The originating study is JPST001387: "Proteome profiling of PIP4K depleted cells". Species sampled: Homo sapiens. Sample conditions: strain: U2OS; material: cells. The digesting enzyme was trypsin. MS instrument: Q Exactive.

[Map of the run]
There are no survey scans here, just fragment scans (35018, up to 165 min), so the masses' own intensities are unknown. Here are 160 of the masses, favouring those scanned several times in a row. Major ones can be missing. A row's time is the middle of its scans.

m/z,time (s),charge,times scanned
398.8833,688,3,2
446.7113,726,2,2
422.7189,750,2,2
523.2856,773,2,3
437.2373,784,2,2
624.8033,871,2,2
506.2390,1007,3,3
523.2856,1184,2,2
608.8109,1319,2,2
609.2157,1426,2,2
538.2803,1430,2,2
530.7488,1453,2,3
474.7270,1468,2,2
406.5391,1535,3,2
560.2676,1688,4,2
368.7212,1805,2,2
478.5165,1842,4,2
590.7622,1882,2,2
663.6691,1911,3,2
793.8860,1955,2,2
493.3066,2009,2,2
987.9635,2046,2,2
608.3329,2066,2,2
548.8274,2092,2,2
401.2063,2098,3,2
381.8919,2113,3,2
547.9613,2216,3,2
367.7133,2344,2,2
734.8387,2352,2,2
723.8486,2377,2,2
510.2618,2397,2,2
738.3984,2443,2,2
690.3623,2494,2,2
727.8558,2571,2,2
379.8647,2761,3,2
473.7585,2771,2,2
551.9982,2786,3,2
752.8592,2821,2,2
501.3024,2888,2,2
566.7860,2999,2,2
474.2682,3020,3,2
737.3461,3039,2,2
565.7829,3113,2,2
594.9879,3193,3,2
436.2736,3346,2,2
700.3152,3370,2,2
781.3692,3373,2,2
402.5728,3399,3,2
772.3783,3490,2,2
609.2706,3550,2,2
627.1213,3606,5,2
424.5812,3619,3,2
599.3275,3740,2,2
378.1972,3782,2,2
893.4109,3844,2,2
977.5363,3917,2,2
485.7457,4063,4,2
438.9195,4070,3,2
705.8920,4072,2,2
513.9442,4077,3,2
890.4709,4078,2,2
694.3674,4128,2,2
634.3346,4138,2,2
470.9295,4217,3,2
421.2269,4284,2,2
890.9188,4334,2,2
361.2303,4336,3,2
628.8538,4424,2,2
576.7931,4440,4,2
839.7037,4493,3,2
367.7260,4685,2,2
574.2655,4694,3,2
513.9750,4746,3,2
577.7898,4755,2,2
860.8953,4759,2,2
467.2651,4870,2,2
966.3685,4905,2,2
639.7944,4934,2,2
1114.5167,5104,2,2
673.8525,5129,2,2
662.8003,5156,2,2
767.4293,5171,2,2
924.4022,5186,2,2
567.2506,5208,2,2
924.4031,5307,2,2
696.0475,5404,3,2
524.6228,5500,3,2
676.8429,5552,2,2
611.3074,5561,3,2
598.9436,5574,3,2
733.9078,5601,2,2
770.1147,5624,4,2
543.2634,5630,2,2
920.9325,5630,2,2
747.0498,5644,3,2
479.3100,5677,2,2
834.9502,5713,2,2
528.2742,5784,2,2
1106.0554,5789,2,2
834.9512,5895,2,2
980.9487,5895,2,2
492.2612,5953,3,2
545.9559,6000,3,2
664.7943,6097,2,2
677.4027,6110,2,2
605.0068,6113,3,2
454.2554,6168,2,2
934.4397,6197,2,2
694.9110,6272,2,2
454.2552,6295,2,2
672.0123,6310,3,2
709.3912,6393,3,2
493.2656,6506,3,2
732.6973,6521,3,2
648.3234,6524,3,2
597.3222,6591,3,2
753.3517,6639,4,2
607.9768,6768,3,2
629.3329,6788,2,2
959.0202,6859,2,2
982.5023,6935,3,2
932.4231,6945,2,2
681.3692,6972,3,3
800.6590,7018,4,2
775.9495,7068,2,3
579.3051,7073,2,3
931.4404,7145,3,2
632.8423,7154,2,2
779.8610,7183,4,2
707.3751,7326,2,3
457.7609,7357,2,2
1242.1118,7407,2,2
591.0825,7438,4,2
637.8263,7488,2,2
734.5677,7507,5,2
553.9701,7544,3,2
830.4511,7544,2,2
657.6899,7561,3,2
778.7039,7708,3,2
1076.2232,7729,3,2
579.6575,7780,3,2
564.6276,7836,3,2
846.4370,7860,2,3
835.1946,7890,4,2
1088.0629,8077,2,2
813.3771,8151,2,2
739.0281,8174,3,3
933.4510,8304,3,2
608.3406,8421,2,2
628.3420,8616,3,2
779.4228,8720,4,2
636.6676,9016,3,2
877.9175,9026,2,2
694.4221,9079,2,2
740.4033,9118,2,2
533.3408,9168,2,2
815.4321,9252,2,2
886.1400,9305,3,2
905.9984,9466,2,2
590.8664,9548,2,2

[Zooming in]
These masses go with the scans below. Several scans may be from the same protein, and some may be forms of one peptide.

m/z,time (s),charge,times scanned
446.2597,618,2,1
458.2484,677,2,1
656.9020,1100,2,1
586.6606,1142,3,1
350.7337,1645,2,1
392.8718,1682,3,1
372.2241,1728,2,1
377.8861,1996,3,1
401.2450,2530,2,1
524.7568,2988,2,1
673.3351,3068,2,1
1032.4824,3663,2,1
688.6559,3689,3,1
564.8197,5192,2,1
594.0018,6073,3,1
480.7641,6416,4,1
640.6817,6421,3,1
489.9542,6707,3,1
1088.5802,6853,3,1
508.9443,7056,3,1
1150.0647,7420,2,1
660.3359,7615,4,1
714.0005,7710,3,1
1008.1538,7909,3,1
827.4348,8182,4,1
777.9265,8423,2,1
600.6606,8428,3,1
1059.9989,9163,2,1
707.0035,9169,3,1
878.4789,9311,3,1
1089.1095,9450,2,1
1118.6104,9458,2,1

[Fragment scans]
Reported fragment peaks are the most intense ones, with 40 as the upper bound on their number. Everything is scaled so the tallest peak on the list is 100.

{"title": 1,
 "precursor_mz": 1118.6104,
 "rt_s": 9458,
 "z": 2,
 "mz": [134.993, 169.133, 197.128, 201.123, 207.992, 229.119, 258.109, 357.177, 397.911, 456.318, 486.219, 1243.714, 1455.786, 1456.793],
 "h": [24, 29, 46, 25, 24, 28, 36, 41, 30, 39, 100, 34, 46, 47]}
Best hit: DLQEPVVPDPDVSIYLPVLK (prob. 0.90)
Identified fragments: 456.318 [y4], 1243.714 [y11], 1455.786 [y13], 229.119 [b2], 357.177 [b3], 486.219 [b4], 201.123 [a2], 169.133 [int(PV-CO)], 197.128 [int(PV)], 258.109 [int(QE)], 1456.793 [y13 isotope]

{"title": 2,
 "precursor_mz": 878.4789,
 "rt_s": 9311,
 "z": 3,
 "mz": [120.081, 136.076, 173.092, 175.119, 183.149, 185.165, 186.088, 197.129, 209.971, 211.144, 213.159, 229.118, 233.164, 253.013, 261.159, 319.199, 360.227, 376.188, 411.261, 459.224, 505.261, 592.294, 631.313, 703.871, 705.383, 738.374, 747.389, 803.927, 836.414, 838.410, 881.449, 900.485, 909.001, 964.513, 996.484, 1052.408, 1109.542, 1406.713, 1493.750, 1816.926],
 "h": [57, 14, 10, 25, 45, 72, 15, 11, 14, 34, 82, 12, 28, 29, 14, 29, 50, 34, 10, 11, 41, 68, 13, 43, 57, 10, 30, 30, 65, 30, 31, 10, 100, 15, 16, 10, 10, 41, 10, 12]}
Best hit: IVFLDTQPILSPSILDHLINNDR (prob. 0.90)
Identified fragments: 175.119 [y1], 631.313 [y5], 881.449 [y7], 996.484 [y8], 1406.713 [y12], 703.871 [y12^2+], 1493.750 [y13], 747.389 [y13^2+], 803.927 [y14^2+], 909.001 [y16^2+], 213.159 [b2], 360.227 [b3], 738.374 [y13-H2O^2+], 900.485 [y16-NH3^2+], 964.513 [y17-NH3^2+], 185.165 [a2], 183.149 [int(PI-CO)], 211.144 [int(PI)], 229.118 [int(LD)], 233.164 [int(FL-CO)], 261.159 [int(FL)], 376.188 [int(FLD)], 411.261 [int(PILS)], 120.081 [immonium F]

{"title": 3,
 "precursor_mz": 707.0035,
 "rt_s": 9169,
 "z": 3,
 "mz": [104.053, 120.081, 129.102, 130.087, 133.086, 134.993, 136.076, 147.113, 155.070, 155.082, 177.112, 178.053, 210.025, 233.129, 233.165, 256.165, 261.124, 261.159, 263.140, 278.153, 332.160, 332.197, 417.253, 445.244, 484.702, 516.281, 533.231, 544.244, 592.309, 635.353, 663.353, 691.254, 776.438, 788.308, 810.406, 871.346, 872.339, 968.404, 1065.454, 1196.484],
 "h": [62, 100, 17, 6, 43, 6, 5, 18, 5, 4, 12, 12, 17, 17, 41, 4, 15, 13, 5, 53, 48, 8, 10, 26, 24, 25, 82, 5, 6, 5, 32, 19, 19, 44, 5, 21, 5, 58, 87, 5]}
Best hit: LFPYALAFMPPGYEEDMK (prob. 0.99)
Identified fragments: 147.113 [y1], 278.153 [y2], 871.346 [y7], 968.404 [y8], 484.702 [y8^2+], 1065.454 [y9], 533.231 [y9^2+], 1196.484 [y10], 261.159 [b2], 592.309 [b5], 776.438 [b7], 129.102 [y1-H2O], 130.087 [y1-NH3], 261.124 [y2-NH3], 233.165 [a2], 155.082 [int(PG)], 256.165 [int(ALA)], 332.160 [int(PYA)], 332.197 [int(LAF)], 445.244 [int(PYAL)], 516.281 [int(PYALA)], 663.353 [int(PYALAF)], 691.254 [int(PGYEED)], 104.053 [immonium M], 120.081 [immonium F], 136.076 [immonium Y]

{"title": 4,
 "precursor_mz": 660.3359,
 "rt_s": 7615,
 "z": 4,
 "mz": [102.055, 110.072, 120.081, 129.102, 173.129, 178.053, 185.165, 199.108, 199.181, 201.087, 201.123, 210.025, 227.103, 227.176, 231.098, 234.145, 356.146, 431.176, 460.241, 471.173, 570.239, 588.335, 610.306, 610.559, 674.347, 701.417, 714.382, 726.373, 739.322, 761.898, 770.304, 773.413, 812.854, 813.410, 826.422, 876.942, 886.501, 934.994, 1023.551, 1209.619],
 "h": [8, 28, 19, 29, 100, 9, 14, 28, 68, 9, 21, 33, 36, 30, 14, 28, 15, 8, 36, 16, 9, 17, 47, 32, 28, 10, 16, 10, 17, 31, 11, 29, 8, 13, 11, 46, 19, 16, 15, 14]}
Best hit: SLPEEDVAEIQHAEEFLIKPESK (prob. 0.90)
Identified fragments: 234.145 [y2], 460.241 [y4], 588.335 [y5], 701.417 [y6], 714.382 [y12^2+], 934.994 [y16^2+], 813.410 [y21^3+], 610.306 [y21^4+], 201.123 [b2], 129.102 [y1-H2O], 173.129 [a2], 356.146 [int(PEE)], 471.173 [int(PEED)], 570.239 [int(PEEDV)], 102.055 [immonium E], 110.072 [immonium H], 120.081 [immonium F], 610.559 [y21^4+ isotope]

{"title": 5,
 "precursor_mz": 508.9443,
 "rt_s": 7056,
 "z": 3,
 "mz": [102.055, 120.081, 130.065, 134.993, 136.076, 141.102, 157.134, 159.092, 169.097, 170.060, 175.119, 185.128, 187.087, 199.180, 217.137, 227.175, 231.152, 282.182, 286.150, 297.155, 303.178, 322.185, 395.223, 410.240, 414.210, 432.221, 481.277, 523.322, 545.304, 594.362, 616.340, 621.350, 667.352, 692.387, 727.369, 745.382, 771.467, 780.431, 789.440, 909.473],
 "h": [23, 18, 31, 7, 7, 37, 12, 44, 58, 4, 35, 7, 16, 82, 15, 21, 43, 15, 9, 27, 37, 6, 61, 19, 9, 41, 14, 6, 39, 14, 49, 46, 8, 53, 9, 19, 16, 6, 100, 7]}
Best hit: LPAQLAWEALEQR (prob. 0.99)
Identified fragments: 175.119 [y1], 303.178 [y2], 432.221 [y3], 545.304 [y4], 616.340 [y5], 745.382 [y6], 282.182 [b3], 410.240 [b4], 523.322 [b5], 594.362 [b6], 780.431 [b7], 909.473 [b8], 286.150 [y2-NH3], 414.210 [y3-H2O], 727.369 [y6-H2O], 297.155 [int(PAQ)], 481.277 [int(PAQLA)], 667.352 [int(PAQLAW)], 102.055 [immonium E], 159.092 [immonium W]

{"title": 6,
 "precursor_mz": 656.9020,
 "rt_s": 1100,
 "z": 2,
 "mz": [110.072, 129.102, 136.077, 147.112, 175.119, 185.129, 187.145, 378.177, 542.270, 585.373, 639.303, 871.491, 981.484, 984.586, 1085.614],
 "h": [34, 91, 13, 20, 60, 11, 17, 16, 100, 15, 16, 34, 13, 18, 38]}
Best hit: KVTLGTQPTVLR (prob. 0.90)
Identified fragments: 175.119 [y1], 585.373 [y5], 871.491 [y8], 984.586 [y9]

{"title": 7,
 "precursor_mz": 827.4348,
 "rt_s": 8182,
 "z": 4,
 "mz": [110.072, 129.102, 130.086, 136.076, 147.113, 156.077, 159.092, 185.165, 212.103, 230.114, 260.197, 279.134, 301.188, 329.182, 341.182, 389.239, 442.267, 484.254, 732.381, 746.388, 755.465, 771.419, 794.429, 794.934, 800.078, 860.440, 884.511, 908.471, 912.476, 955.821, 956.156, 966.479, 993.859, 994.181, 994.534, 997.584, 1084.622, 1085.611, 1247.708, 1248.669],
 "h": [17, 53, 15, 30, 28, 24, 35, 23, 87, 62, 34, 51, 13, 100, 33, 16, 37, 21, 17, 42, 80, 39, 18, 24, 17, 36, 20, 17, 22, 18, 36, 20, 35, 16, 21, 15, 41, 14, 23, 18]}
Best hit: [Carbamyl]-SVVLMSHLGRPDGVPMPDKYSLEPVAVELK (prob. 0.90)
Identified fragments: 147.113 [y1], 260.197 [y2], 389.239 [y3], 755.465 [y7], 884.511 [y8], 997.584 [y9], 1084.622 [y10], 1247.708 [y11], 794.429 [y14^2+], 908.471 [y16^2+], 955.821 [y26^3+], 230.114 [b2], 329.182 [b3], 442.267 [b4], 484.254 [b9^2+], 746.388 [b14^2+], 860.440 [b16^2+], 966.479 [b18^2+], 129.102 [y1-H2O], 130.086 [y1-NH3], 212.103 [b2-H2O], 301.188 [a3], 341.182 [int(PDK)], 110.072 [immonium H], 136.076 [immonium Y], 794.934 [y14^2+ isotope], 956.156 [y26^3+ isotope]

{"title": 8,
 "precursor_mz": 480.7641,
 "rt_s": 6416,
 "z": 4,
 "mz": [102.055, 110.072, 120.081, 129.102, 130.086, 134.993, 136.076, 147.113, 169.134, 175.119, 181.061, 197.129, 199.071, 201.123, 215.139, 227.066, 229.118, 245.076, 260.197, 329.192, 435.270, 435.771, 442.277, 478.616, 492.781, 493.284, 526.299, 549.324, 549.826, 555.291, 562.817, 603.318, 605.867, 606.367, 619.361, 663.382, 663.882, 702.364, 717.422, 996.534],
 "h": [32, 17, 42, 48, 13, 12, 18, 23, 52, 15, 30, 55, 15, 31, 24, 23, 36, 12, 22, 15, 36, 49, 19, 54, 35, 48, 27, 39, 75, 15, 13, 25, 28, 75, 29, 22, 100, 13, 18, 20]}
Best hit: EDEIPVLKDELIHELK (prob. 0.99)
Identified fragments: 147.113 [y1], 260.197 [y2], 526.299 [y4], 996.534 [y8], 562.817 [y9^2+], 619.361 [y10^2+], 717.422 [y12^2+], 478.616 [y12^3+], 245.076 [b2], 129.102 [y1-H2O], 130.086 [y1-NH3], 227.066 [b2-H2O], 102.055 [a1], 110.072 [immonium H]

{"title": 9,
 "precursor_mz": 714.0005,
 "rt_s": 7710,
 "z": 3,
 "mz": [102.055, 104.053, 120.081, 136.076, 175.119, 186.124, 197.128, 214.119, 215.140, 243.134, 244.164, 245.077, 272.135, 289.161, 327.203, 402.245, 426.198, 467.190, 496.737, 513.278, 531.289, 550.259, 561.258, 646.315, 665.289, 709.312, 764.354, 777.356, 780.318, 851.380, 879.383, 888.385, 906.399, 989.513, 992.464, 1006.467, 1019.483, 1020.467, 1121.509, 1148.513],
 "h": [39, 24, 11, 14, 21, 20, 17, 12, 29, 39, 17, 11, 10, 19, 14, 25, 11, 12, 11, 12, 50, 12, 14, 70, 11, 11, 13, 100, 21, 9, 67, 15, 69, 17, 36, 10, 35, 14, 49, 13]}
Best hit: DPTVHDDVLELEMDELNR (prob. 0.99)
Identified fragments: 175.119 [y1], 289.161 [y2], 402.245 [y3], 531.289 [y4], 646.315 [y5], 777.356 [y6], 906.399 [y7], 1019.483 [y8], 1148.513 [y9], 550.259 [b5], 665.289 [b6], 780.318 [b7], 879.383 [b8], 992.464 [b9], 496.737 [b9^2+], 1121.509 [b10], 561.258 [b10^2+], 272.135 [y2-NH3], 513.278 [y4-H2O], 888.385 [y7-H2O], 215.140 [int(LE-CO)], 243.134 [int(LE)], 245.077 [int(DE)], 467.190 [int(VHDD)], 102.055 [immonium E], 104.053 [immonium M]

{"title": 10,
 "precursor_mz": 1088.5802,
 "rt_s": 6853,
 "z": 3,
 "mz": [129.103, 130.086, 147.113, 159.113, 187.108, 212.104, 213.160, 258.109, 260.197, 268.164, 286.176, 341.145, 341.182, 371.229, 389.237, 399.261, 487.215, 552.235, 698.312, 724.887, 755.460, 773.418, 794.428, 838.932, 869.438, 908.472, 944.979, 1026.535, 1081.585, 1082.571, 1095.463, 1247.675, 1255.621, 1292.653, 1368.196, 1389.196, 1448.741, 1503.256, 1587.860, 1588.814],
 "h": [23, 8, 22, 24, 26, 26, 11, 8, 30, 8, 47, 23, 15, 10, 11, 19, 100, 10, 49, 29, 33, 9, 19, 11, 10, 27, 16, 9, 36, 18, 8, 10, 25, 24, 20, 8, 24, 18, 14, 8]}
Relative to scan 7, this peptide measures about 42.99 Da lighter. Recurring here: scan 7's y1, y2, y3, y7, y14^2+ and y16^2+. Shifted by that mass, divided by the ion's charge: scan 7's b14^2+ to 724.887, b16^2+ to 838.932, b18^2+ to 944.979.
Best hit: SVVLMSHLGRPDGVPMPDKYSLEPVAVELK (prob. 0.90)
Identified fragments: 147.113 [y1], 260.197 [y2], 389.237 [y3], 755.460 [y7], 1247.675 [y11], 1587.860 [y14], 794.428 [y14^2+], 908.472 [y16^2+], 1026.535 [y28^3+], 1588.814 [y29^2+], 187.108 [b2], 286.176 [b3], 399.261 [b4], 1292.653 [b12], 1448.741 [b14], 724.887 [b14^2+], 773.418 [b15^2+], 838.932 [b16^2+], 944.979 [b18^2+], 129.103 [y1-H2O], 130.086 [y1-NH3], 371.229 [y3-H2O], 268.164 [b3-H2O], 159.113 [a2], 1082.571 [precursor-H2O^3+], 213.160 [int(VL)], 341.182 [int(PDK)]

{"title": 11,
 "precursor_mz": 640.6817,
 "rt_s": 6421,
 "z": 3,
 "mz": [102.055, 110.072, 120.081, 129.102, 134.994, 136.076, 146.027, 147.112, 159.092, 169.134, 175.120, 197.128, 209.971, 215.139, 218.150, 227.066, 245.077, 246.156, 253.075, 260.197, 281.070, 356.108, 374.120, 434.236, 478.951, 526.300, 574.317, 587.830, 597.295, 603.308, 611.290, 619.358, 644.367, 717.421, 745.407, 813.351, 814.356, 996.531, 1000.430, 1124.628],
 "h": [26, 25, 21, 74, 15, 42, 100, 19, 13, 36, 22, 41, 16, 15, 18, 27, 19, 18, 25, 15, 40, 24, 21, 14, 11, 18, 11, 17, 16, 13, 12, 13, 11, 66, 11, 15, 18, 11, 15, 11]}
The same neutral mass as scan 8, in a different charge state and at about the same time. Shared peaks include scan 8's b2, y1, y2, y4, y8, y10^2+ and y12^2+.
Best hit: EDEIPVLKDELIHELK (prob. 0.99)
Identified fragments: 147.112 [y1], 260.197 [y2], 526.300 [y4], 996.531 [y8], 1124.628 [y9], 619.358 [y10^2+], 717.421 [y12^2+], 245.077 [b2], 374.120 [b3], 129.102 [y1-H2O], 227.066 [b2-H2O], 356.108 [b3-H2O], 102.055 [a1], 110.072 [immonium H]

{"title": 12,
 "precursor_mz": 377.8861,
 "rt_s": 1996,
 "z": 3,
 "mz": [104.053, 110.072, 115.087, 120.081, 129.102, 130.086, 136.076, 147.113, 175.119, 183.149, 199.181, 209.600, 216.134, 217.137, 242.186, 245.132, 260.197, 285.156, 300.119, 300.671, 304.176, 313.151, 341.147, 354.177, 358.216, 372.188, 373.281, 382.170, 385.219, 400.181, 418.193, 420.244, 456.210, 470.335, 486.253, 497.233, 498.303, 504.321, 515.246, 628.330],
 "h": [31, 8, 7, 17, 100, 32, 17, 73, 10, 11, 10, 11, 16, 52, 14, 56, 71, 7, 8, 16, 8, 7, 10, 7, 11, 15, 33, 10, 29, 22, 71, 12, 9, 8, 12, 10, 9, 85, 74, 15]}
Best hit: SKSDPIMLLK (prob. 0.99)
Identified fragments: 147.113 [y1], 260.197 [y2], 373.281 [y3], 504.321 [y4], 216.134 [b2], 418.193 [b4], 209.600 [b4^2+], 515.246 [b5], 628.330 [b6], 129.102 [y1-H2O], 130.086 [y1-NH3], 242.186 [y2-H2O], 285.156 [b3-H2O], 400.181 [b4-H2O], 497.233 [b5-H2O], 217.137 [int(IM-CO)], 245.132 [int(IM)], 300.119 [int(SDP)], 358.216 [int(IML)], 104.053 [immonium M]

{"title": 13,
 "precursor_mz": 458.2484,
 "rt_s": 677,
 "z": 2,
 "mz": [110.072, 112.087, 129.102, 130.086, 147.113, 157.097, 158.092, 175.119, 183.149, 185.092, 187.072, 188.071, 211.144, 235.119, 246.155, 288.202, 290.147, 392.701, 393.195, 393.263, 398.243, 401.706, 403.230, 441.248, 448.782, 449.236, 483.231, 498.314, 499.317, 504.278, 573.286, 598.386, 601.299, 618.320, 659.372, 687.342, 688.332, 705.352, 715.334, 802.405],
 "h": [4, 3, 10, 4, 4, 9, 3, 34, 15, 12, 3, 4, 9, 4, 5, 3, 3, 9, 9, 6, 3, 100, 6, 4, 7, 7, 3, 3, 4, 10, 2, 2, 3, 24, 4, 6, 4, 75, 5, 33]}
Best hit: LPSNTLDR (prob. 0.99)
Identified fragments: 175.119 [y1], 290.147 [y2], 403.230 [y3], 504.278 [y4], 618.320 [y5], 705.352 [y6], 802.405 [y7], 401.706 [y7^2+], 211.144 [b2], 158.092 [y1-NH3], 601.299 [y5-NH3], 687.342 [y6-H2O], 688.332 [y6-NH3], 392.701 [y7-H2O^2+], 393.195 [y7-NH3^2+], 183.149 [a2], 157.097 [int(PS-CO)], 185.092 [int(PS)], 112.087 [immonium R-NH3]

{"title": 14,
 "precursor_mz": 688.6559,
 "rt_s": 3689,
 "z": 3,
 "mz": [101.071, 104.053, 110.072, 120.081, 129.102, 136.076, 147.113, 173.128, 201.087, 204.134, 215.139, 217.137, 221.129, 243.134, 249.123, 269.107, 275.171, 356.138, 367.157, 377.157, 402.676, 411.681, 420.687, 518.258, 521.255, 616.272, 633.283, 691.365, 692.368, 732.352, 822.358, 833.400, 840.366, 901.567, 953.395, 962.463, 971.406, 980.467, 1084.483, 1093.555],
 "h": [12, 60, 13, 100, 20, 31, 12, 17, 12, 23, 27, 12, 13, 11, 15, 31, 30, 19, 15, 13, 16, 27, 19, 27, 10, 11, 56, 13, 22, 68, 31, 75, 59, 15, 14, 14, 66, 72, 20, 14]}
Best hit: MHSPQTSAMLFTVDNEAGK (prob. 0.99)
Identified fragments: 147.113 [y1], 204.134 [y2], 275.171 [y3], 518.258 [y5], 633.283 [y6], 732.352 [y7], 833.400 [y8], 980.467 [y9], 1093.555 [y10], 269.107 [b2], 356.138 [b3], 840.366 [b8], 420.687 [b8^2+], 971.406 [b9], 1084.483 [b10], 129.102 [y1-H2O], 962.463 [y9-H2O], 822.358 [b8-H2O], 411.681 [b8-H2O^2+], 953.395 [b9-H2O], 201.087 [int(EA)], 221.129 [int(FT-CO)], 249.123 [int(FT)], 616.272 [int(PQTSAM)], 101.071 [immonium Q], 104.053 [immonium M], 110.072 [immonium H], 120.081 [immonium F]

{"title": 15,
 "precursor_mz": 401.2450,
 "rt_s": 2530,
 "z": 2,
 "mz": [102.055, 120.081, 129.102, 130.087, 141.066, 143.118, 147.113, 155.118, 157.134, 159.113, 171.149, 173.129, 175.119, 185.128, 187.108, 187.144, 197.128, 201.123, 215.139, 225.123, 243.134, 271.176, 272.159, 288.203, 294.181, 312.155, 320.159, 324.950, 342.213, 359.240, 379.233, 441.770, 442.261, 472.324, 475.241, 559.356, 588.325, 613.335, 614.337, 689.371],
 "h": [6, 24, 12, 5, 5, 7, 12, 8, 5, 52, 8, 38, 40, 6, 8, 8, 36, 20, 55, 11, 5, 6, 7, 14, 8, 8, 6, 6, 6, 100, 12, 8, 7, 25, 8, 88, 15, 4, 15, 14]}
Best hit: ELSIAIR (prob. 0.90); EISLALR (prob. 0.05)
Identified fragments (best match): 175.119 [y1], 288.203 [y2], 359.240 [y3], 472.324 [y4], 559.356 [y5], 243.134 [b2], 271.176 [y2-NH3], 342.213 [y3-NH3], 225.123 [b2-H2O], 312.155 [b3-H2O], 102.055 [a1], 215.139 [a2], 157.134 [int(IA-CO)], 173.129 [int(LS-CO)], 185.128 [int(IA)], 201.123 [int(LS)], 272.159 [int(SIA)]

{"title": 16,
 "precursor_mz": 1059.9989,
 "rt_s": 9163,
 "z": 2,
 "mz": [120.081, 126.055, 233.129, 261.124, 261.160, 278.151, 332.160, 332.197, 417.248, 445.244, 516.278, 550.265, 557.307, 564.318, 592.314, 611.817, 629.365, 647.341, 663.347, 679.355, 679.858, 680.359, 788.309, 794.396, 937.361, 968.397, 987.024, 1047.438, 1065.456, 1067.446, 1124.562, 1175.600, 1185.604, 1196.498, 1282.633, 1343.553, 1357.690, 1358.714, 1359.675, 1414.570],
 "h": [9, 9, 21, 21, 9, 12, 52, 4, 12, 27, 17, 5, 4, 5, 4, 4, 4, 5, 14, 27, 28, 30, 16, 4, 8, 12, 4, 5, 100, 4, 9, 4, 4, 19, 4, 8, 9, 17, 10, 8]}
Same neutral mass as scan 3, at another charge and at about the same time. Recurring here: that scan's b2, b5, y2, y8, y9 and y10.
Best hit: LFPYALAFMPPGYEEDMK (prob. 0.90)
Identified fragments: 278.151 [y2], 968.397 [y8], 1065.456 [y9], 1196.498 [y10], 1343.553 [y11], 261.160 [b2], 592.314 [b5], 261.124 [y2-NH3], 1047.438 [y9-H2O], 564.318 [a5], 332.160 [int(PYA)], 332.197 [int(LAF)], 445.244 [int(PYAL)], 516.278 [int(PYALA)], 663.347 [int(PYALAF)], 120.081 [immonium F]

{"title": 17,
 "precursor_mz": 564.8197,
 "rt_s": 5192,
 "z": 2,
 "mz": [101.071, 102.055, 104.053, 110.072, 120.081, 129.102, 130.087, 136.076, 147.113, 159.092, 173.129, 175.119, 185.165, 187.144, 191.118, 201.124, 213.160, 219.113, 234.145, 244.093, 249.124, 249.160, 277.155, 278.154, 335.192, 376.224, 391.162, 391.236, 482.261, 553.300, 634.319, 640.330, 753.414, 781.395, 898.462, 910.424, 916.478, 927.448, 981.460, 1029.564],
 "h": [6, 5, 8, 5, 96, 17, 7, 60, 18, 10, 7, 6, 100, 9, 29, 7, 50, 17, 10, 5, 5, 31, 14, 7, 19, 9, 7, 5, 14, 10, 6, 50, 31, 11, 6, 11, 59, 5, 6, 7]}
Best hit: VLYLSAFTSK (prob. 0.99)
Identified fragments: 147.113 [y1], 234.145 [y2], 335.192 [y3], 482.261 [y4], 553.300 [y5], 277.155 [y5^2+], 640.330 [y6], 753.414 [y7], 916.478 [y8], 1029.564 [y9], 213.160 [b2], 376.224 [b3], 129.102 [y1-H2O], 130.087 [y1-NH3], 898.462 [y8-H2O], 185.165 [a2], 173.129 [int(LS-CO)], 191.118 [int(AF-CO)], 201.124 [int(LS)], 219.113 [int(AF)], 249.124 [int(FT)], 120.081 [immonium F], 136.076 [immonium Y]

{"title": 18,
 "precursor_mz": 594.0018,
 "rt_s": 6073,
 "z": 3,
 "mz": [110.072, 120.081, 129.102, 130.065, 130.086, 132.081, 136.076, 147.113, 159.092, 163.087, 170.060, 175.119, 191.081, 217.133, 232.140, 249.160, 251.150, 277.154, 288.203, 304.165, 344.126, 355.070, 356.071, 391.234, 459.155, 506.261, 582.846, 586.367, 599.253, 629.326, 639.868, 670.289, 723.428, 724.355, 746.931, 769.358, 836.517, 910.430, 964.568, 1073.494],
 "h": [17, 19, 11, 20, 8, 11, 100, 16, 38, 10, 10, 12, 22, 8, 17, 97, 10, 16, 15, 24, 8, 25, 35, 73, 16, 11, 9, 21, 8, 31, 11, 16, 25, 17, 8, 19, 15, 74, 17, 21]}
Best hit: WTTLNSLQLHGLQLR (prob. 0.99)
Identified fragments: 175.119 [y1], 288.203 [y2], 586.367 [y5], 723.428 [y6], 836.517 [y7], 964.568 [y8], 582.846 [y10^2+], 639.868 [y11^2+], 746.931 [y13^2+], 110.072 [immonium H], 159.092 [immonium W]
Likely also present: LYGEFADPFK/2 at m/z 593.79, with 147.113 [y1], 277.154 [b2], 391.234 [y3], 506.261 [y4], 910.430 [y8], 1073.494 [y9]

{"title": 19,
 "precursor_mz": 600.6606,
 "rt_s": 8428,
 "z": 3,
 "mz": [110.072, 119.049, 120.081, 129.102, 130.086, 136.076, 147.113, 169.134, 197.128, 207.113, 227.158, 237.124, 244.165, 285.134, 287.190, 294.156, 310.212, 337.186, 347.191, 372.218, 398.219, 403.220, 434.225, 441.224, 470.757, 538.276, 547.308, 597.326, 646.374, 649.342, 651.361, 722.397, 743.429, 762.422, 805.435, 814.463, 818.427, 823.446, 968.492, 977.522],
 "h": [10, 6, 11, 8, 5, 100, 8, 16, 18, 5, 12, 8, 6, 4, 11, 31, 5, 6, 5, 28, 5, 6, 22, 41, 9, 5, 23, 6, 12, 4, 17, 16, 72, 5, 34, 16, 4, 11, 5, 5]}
Best hit: [Carbamyl]-IHFPLATYAPVISAEK (prob. 0.85)
Identified fragments: 147.113 [y1], 347.191 [y3], 434.225 [y4], 547.308 [y5], 646.374 [y6], 743.429 [y7], 372.218 [y7^2+], 814.463 [y8], 977.522 [y9], 294.156 [b2], 441.224 [b3], 538.276 [b4], 651.361 [b5], 722.397 [b6], 823.446 [b7], 130.086 [y1-NH3], 805.435 [b7-H2O], 403.220 [b7-H2O^2+], 968.492 [b8-H2O], 818.427 [b15-H2O^2+], 129.102 [a1], 169.134 [int(PV-CO)], 197.128 [int(PV)], 285.134 [int(HF)], 310.212 [int(PVI)], 597.326 [int(PVISAE)], 110.072 [immonium H], 120.081 [immonium F], 136.076 [immonium Y]

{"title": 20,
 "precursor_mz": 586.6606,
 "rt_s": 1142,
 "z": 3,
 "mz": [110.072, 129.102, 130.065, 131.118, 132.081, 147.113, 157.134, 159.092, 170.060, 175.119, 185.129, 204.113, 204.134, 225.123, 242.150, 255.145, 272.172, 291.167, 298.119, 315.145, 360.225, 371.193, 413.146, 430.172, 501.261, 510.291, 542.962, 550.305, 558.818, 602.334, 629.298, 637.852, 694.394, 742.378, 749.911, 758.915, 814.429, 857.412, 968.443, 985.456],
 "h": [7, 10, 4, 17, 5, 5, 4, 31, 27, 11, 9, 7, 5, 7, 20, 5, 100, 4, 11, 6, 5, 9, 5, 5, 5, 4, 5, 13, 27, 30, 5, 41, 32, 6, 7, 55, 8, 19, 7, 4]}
Best hit: LQELASPPAGRPTPAPR (prob. 0.99)
Identified fragments: 175.119 [y1], 272.172 [y2], 510.291 [y10^2+], 558.818 [y11^2+], 602.334 [y12^2+], 637.852 [y13^2+], 694.394 [y14^2+], 758.915 [y15^2+], 242.150 [b2], 371.193 [b3], 255.145 [y2-NH3], 550.305 [y11-NH3^2+], 749.911 [y15-H2O^2+], 814.429 [y16-NH3^2+], 225.123 [b2-NH3], 157.134 [int(LA-CO)], 185.129 [int(LA)]

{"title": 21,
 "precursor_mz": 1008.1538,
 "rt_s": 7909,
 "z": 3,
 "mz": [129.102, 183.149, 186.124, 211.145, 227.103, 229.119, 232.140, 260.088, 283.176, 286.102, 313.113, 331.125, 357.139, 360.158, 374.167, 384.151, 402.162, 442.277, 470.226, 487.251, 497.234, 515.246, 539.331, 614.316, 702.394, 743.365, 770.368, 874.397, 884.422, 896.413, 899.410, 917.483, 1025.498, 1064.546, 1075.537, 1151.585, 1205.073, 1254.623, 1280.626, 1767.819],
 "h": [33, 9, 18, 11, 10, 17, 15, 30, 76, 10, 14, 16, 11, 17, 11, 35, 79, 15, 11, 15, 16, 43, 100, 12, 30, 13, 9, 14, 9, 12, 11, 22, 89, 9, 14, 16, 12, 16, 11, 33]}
Best hit: SGDAAIVEMVPGKPMC[Carbamidomethyl]VESFSQYPPLGR (prob. 0.99)
Identified fragments: 232.140 [y2], 442.277 [y4], 539.331 [y5], 702.394 [y6], 917.483 [y8], 1064.546 [y9], 1151.585 [y10], 1280.626 [y11], 770.368 [y13^2+], 1767.819 [y15], 884.422 [y15^2+], 1025.498 [y18^2+], 1205.073 [y21^2+], 260.088 [b3], 331.125 [b4], 402.162 [b5], 515.246 [b6], 614.316 [b7], 874.397 [b9], 313.113 [b4-H2O], 384.151 [b5-H2O], 497.234 [b6-H2O], 374.167 [a5], 487.251 [a6], 183.149 [int(PL-CO)], 186.124 [int(GK)], 211.145 [int(PL)], 229.119 [int(VE)], 283.176 [int(PGK)], 360.158 [int(VEM)]

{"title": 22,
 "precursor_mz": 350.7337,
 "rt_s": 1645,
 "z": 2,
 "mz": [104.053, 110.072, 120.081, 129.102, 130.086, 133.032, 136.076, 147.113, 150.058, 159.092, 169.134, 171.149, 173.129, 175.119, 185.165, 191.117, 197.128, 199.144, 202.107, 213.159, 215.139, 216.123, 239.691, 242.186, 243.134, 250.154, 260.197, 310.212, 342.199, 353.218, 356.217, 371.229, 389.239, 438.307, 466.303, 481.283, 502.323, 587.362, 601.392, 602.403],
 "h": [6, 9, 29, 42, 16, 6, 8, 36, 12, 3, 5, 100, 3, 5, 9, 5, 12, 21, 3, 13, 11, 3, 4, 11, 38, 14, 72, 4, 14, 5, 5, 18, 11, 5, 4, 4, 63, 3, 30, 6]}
Best hit: no peptide assigned

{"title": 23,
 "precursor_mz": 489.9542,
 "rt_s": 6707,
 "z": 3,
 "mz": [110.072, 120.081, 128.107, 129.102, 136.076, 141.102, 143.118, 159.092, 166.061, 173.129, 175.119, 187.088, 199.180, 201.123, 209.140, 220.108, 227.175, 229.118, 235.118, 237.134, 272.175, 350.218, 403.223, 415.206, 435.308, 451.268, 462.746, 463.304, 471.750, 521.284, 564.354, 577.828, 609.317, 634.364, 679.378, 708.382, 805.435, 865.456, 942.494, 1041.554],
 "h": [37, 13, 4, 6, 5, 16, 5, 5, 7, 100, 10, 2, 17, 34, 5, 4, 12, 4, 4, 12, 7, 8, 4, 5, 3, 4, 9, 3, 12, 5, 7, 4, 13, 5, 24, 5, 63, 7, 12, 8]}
Best hit: SLIIVHPSWFIR (prob. 0.99)
Identified fragments: 175.119 [y1], 708.382 [y5], 805.435 [y6], 403.223 [y6^2+], 942.494 [y7], 471.750 [y7^2+], 1041.554 [y8], 521.284 [y8^2+], 577.828 [y9^2+], 634.364 [y10^2+], 201.123 [b2], 462.746 [y7-H2O^2+], 173.129 [a2], 199.180 [int(LI-CO)], 209.140 [int(VH-CO)], 227.175 [int(LI)], 235.118 [int(HP)], 237.134 [int(VH)], 350.218 [int(IVH)], 463.304 [int(IIVH)], 110.072 [immonium H], 120.081 [immonium F], 159.092 [immonium W]

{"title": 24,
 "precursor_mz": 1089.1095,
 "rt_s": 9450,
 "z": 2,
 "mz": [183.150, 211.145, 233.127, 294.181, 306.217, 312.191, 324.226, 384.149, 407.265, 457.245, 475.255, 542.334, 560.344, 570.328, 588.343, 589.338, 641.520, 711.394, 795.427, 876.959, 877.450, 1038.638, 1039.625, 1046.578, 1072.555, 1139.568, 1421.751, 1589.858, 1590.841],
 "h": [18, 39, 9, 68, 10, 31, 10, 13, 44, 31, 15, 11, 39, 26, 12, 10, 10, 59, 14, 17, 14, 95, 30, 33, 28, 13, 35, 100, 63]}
Best hit: LPLTYPAPNGDPILQLLEGR (prob. 0.90)
Identified fragments: 1038.638 [y9], 1421.751 [y13], 711.394 [y13^2+], 1589.858 [y15], 795.427 [y15^2+], 876.959 [y16^2+], 211.145 [b2], 324.226 [b3], 588.343 [b5], 1139.568 [b11], 1590.841 [b15], 457.245 [y4-NH3], 306.217 [b3-H2O], 407.265 [b4-H2O], 570.328 [b5-H2O], 183.150 [a2], 560.344 [a5], 294.181 [int(PLT-H2O)], 312.191 [int(PLT)], 384.149 [int(PNGD)], 475.255 [int(PLTY)]

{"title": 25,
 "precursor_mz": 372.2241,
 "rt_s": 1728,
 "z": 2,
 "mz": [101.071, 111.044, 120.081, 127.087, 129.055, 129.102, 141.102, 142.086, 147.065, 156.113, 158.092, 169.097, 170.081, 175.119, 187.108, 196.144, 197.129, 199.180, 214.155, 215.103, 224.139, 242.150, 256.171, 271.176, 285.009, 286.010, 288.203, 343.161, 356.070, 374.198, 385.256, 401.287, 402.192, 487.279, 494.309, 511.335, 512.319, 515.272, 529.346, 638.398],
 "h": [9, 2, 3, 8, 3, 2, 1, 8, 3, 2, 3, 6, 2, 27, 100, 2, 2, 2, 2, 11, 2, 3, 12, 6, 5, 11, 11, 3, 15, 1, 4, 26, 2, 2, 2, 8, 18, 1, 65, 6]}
Best hit: [Acetyl]-ATAAVLR (prob. 0.95)
Identified fragments: 175.119 [y1], 288.203 [y2], 529.346 [y5], 215.103 [b2], 158.092 [y1-NH3], 271.176 [y2-NH3], 512.319 [y5-NH3], 187.108 [a2], 242.150 [int(AAV)]

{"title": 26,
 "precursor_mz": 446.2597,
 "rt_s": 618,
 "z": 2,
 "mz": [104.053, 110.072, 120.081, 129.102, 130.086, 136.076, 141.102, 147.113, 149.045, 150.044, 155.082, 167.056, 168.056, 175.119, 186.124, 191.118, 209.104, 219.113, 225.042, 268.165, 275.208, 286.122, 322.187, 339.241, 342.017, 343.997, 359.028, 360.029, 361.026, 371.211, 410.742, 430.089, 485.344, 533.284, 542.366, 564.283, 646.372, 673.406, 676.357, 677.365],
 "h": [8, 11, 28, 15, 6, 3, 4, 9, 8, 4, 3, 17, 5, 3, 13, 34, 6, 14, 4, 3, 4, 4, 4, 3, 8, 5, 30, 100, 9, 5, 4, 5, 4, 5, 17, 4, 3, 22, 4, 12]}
Best hit: AFMGPLKK (prob. 0.99)
Identified fragments: 147.113 [y1], 275.208 [y2], 485.344 [y4], 542.366 [y5], 673.406 [y6], 410.742 [y7^2+], 219.113 [b2], 129.102 [y1-H2O], 130.086 [y1-NH3], 191.118 [a2], 268.165 [int(GPL)], 286.122 [int(MGP)], 339.241 [int(PLK)], 104.053 [immonium M], 120.081 [immonium F]

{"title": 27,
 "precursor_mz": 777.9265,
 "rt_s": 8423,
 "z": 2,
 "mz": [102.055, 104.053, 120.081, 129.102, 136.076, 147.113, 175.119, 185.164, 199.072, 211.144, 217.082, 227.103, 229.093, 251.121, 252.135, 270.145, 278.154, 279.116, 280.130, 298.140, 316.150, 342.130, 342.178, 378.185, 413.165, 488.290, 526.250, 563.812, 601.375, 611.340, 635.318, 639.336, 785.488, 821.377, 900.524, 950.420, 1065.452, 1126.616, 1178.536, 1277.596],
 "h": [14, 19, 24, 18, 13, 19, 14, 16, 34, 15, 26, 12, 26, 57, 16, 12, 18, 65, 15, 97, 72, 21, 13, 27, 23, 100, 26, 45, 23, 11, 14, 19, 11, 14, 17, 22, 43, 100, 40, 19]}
Best hit: ESVLPEDAILPLMK (prob. 0.99)
Identified fragments: 147.113 [y1], 278.154 [y2], 488.290 [y4], 601.375 [y5], 785.488 [y7], 900.524 [y8], 1126.616 [y10], 563.812 [y10^2+], 217.082 [b2], 316.150 [b3], 129.102 [y1-H2O], 199.072 [b2-H2O], 298.140 [b3-H2O], 102.055 [a1], 211.144 [int(LP)], 227.103 [int(PE)], 342.130 [int(PED)], 413.165 [int(PEDA)], 526.250 [int(PEDAI)], 639.336 [int(PEDAIL)], 104.053 [immonium M]

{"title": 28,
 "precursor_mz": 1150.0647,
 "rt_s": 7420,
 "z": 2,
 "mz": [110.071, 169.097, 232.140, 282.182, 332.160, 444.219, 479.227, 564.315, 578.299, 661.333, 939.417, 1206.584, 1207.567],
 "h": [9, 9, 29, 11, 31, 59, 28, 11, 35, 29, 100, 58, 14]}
Best hit: IPAYFVTVSDPAVPPGEDPDGR (prob. 0.60)
Identified fragments: 232.140 [y2], 444.219 [y4], 939.417 [y9], 1206.584 [y12], 282.182 [b3], 169.097 [int(PA)], 332.160 [int(PAY)], 479.227 [int(PAYF)], 578.299 [int(PAYFV)]

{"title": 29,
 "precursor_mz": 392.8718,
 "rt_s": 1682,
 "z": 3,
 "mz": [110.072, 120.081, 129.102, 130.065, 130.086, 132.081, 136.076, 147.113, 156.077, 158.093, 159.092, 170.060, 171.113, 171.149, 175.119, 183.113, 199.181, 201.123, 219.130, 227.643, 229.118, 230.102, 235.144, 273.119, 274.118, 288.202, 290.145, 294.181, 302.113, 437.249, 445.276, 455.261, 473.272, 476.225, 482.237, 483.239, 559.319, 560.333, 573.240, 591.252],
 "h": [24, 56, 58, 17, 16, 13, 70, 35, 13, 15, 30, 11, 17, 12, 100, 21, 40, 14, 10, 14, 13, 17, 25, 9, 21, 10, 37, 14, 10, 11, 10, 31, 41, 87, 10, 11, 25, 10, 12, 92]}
Best hit: KLGSSLDWDR (prob. 0.99)
Identified fragments: 175.119 [y1], 290.145 [y2], 476.225 [y3], 591.252 [y4], 473.272 [b5], 158.093 [y1-NH3], 273.119 [y2-NH3], 230.102 [y3-NH3^2+], 573.240 [y4-H2O], 455.261 [b5-H2O], 445.276 [a5], 171.113 [int(LG)], 183.113 [int(SL-H2O)], 201.123 [int(SL)], 229.118 [int(LD)], 274.118 [int(DW-CO)], 302.113 [int(DW)], 159.092 [immonium W]

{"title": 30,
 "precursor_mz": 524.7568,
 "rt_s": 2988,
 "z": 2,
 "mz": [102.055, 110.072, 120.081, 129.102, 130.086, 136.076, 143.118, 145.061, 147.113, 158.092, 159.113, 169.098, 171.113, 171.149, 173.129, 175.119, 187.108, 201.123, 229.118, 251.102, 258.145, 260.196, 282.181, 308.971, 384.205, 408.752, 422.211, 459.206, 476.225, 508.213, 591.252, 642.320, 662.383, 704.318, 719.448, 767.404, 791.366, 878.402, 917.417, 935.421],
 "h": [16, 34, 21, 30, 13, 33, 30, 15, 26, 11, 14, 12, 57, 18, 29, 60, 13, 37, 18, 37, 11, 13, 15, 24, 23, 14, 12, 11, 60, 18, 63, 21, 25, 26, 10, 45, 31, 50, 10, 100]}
Against scan 29, this peptide measures about 128.09 Da lighter. The peaks in common include that scan's y1, y3 and y4.
Best hit: LGSSLDWDR (prob. 0.99)
Identified fragments: 175.119 [y1], 476.225 [y3], 591.252 [y4], 791.366 [y6], 878.402 [y7], 935.421 [y8], 171.113 [b2], 258.145 [b3], 158.092 [y1-NH3], 917.417 [y8-H2O], 143.118 [a2], 145.061 [int(GS)], 173.129 [int(SL-CO)], 201.123 [int(SL)], 229.118 [int(LD)]

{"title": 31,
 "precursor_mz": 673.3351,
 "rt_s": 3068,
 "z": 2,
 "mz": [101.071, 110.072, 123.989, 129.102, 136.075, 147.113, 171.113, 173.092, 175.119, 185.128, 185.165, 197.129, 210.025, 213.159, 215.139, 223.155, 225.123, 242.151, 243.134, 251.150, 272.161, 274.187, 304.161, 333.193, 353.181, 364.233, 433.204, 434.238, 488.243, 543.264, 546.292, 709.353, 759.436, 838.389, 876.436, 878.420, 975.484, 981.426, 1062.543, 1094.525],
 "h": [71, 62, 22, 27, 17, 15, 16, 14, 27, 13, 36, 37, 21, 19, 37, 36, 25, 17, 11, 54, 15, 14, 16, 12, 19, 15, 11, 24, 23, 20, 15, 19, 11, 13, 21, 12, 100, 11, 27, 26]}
Best hit: ELQPSEEVTWK (prob. 0.99)
Identified fragments: 147.113 [y1], 333.193 [y2], 434.238 [y3], 878.420 [y7], 975.484 [y8], 488.243 [y8^2+], 243.134 [b2], 129.102 [y1-H2O], 543.264 [y9-H2O^2+], 225.123 [b2-H2O], 353.181 [b3-H2O], 215.139 [a2], 101.071 [immonium Q]

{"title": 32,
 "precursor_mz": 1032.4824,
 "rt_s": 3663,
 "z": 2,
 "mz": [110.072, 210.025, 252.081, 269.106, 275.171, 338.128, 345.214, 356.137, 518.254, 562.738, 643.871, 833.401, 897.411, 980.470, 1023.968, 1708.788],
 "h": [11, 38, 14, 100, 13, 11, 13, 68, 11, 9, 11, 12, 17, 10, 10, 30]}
The same neutral mass as scan 14, in a different charge state and at about the same time. Recurring here: scan 14's b2, b3, y3, y5, y8 and y9.
Best hit: MHSPQTSAMLFTVDNEAGK (prob. 0.90)
Identified fragments: 275.171 [y3], 518.254 [y5], 833.401 [y8], 980.470 [y9], 269.106 [b2], 356.137 [b3], 338.128 [b3-H2O], 1023.968 [precursor-NH3^2+], 110.072 [immonium H]

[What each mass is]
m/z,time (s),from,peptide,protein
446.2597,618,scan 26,AFMGPLKK,RPL3
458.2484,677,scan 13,LPSNTLDR,PRKDC
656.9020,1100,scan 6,KVTLGTQPTVLR,DDB1
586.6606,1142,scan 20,LQELASPPAGRPTPAPR,MICALL1
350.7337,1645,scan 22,unlabelled,-
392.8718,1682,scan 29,KLGSSLDWDR,VARS1
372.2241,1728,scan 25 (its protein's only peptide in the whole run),[Acetyl]-ATAAVLR,HSPH1 (rests on one peptide)
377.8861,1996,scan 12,SKSDPIMLLK,PDHA1
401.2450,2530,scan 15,ELSIAIR,PRKDC (or a close relative)
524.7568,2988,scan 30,LGSSLDWDR,VARS1
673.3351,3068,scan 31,ELQPSEEVTWK,NDUFB1
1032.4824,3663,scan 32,MHSPQTSAMLFTVDNEAGK,AARS1
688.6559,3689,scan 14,MHSPQTSAMLFTVDNEAGK,AARS1
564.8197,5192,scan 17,VLYLSAFTSK,THY1
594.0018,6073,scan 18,WTTLNSLQLHGLQLR,NSUN2
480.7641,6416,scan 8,EDEIPVLKDELIHELK,EIF5B
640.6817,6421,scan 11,EDEIPVLKDELIHELK,EIF5B
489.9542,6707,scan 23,SLIIVHPSWFIR,BNIP2 (or a close relative)
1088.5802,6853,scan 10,SVVLMSHLGRPDGVPMPDKYSLEPVAVELK,PGK1
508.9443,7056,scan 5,LPAQLAWEALEQR,UNC13D
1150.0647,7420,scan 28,IPAYFVTVSDPAVPPGEDPDGR (uncertain),"VARS1, if the peptide is right"
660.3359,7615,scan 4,SLPEEDVAEIQHAEEFLIKPESK,DKC1
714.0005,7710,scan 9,DPTVHDDVLELEMDELNR,PRKDC
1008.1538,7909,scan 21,SGDAAIVEMVPGKPMC[Carbamidomethyl]VESFSQYPPLGR,EEF1A2
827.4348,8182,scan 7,[Carbamyl]-SVVLMSHLGRPDGVPMPDKYSLEPVAVELK,PGK1
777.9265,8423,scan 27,ESVLPEDAILPLMK,UNC13D
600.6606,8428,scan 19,[Carbamyl]-IHFPLATYAPVISAEK,TUBA1B (or a close relative)
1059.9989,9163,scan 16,LFPYALAFMPPGYEEDMK,NAA15
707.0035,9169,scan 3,LFPYALAFMPPGYEEDMK,NAA15
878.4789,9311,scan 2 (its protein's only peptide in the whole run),IVFLDTQPILSPSILDHLINNDR,SMG9 (rests on one peptide)
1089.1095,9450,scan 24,LPLTYPAPNGDPILQLLEGR,UNC13D
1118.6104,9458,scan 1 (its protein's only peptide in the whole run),DLQEPVVPDPDVSIYLPVLK,HUS1 (rests on one peptide)

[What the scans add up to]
- Scans 5, 24 and 27: 3 peptides of Protein unc-13 homolog D (UNC13D, Q70J99). These scans cover residues 715-727, 783-796 and 1042-1061 of its 1090 residues.
- Scans 9, 13 and 15: 3 peptides of DNA-dependent protein kinase catalytic subunit (PRKDC, P78527). These scans cover residues 358-364, 2073-2090 and 2531-2538 of its 4128 residues. 1 of the peptides could also come from a close relative.
- Scans 29 and 30: 2 peptides of Valine--tRNA ligase (VARS1, P26640). These scans cover residues 433-442 of its 1264 residues. Scan 28 may belong here too.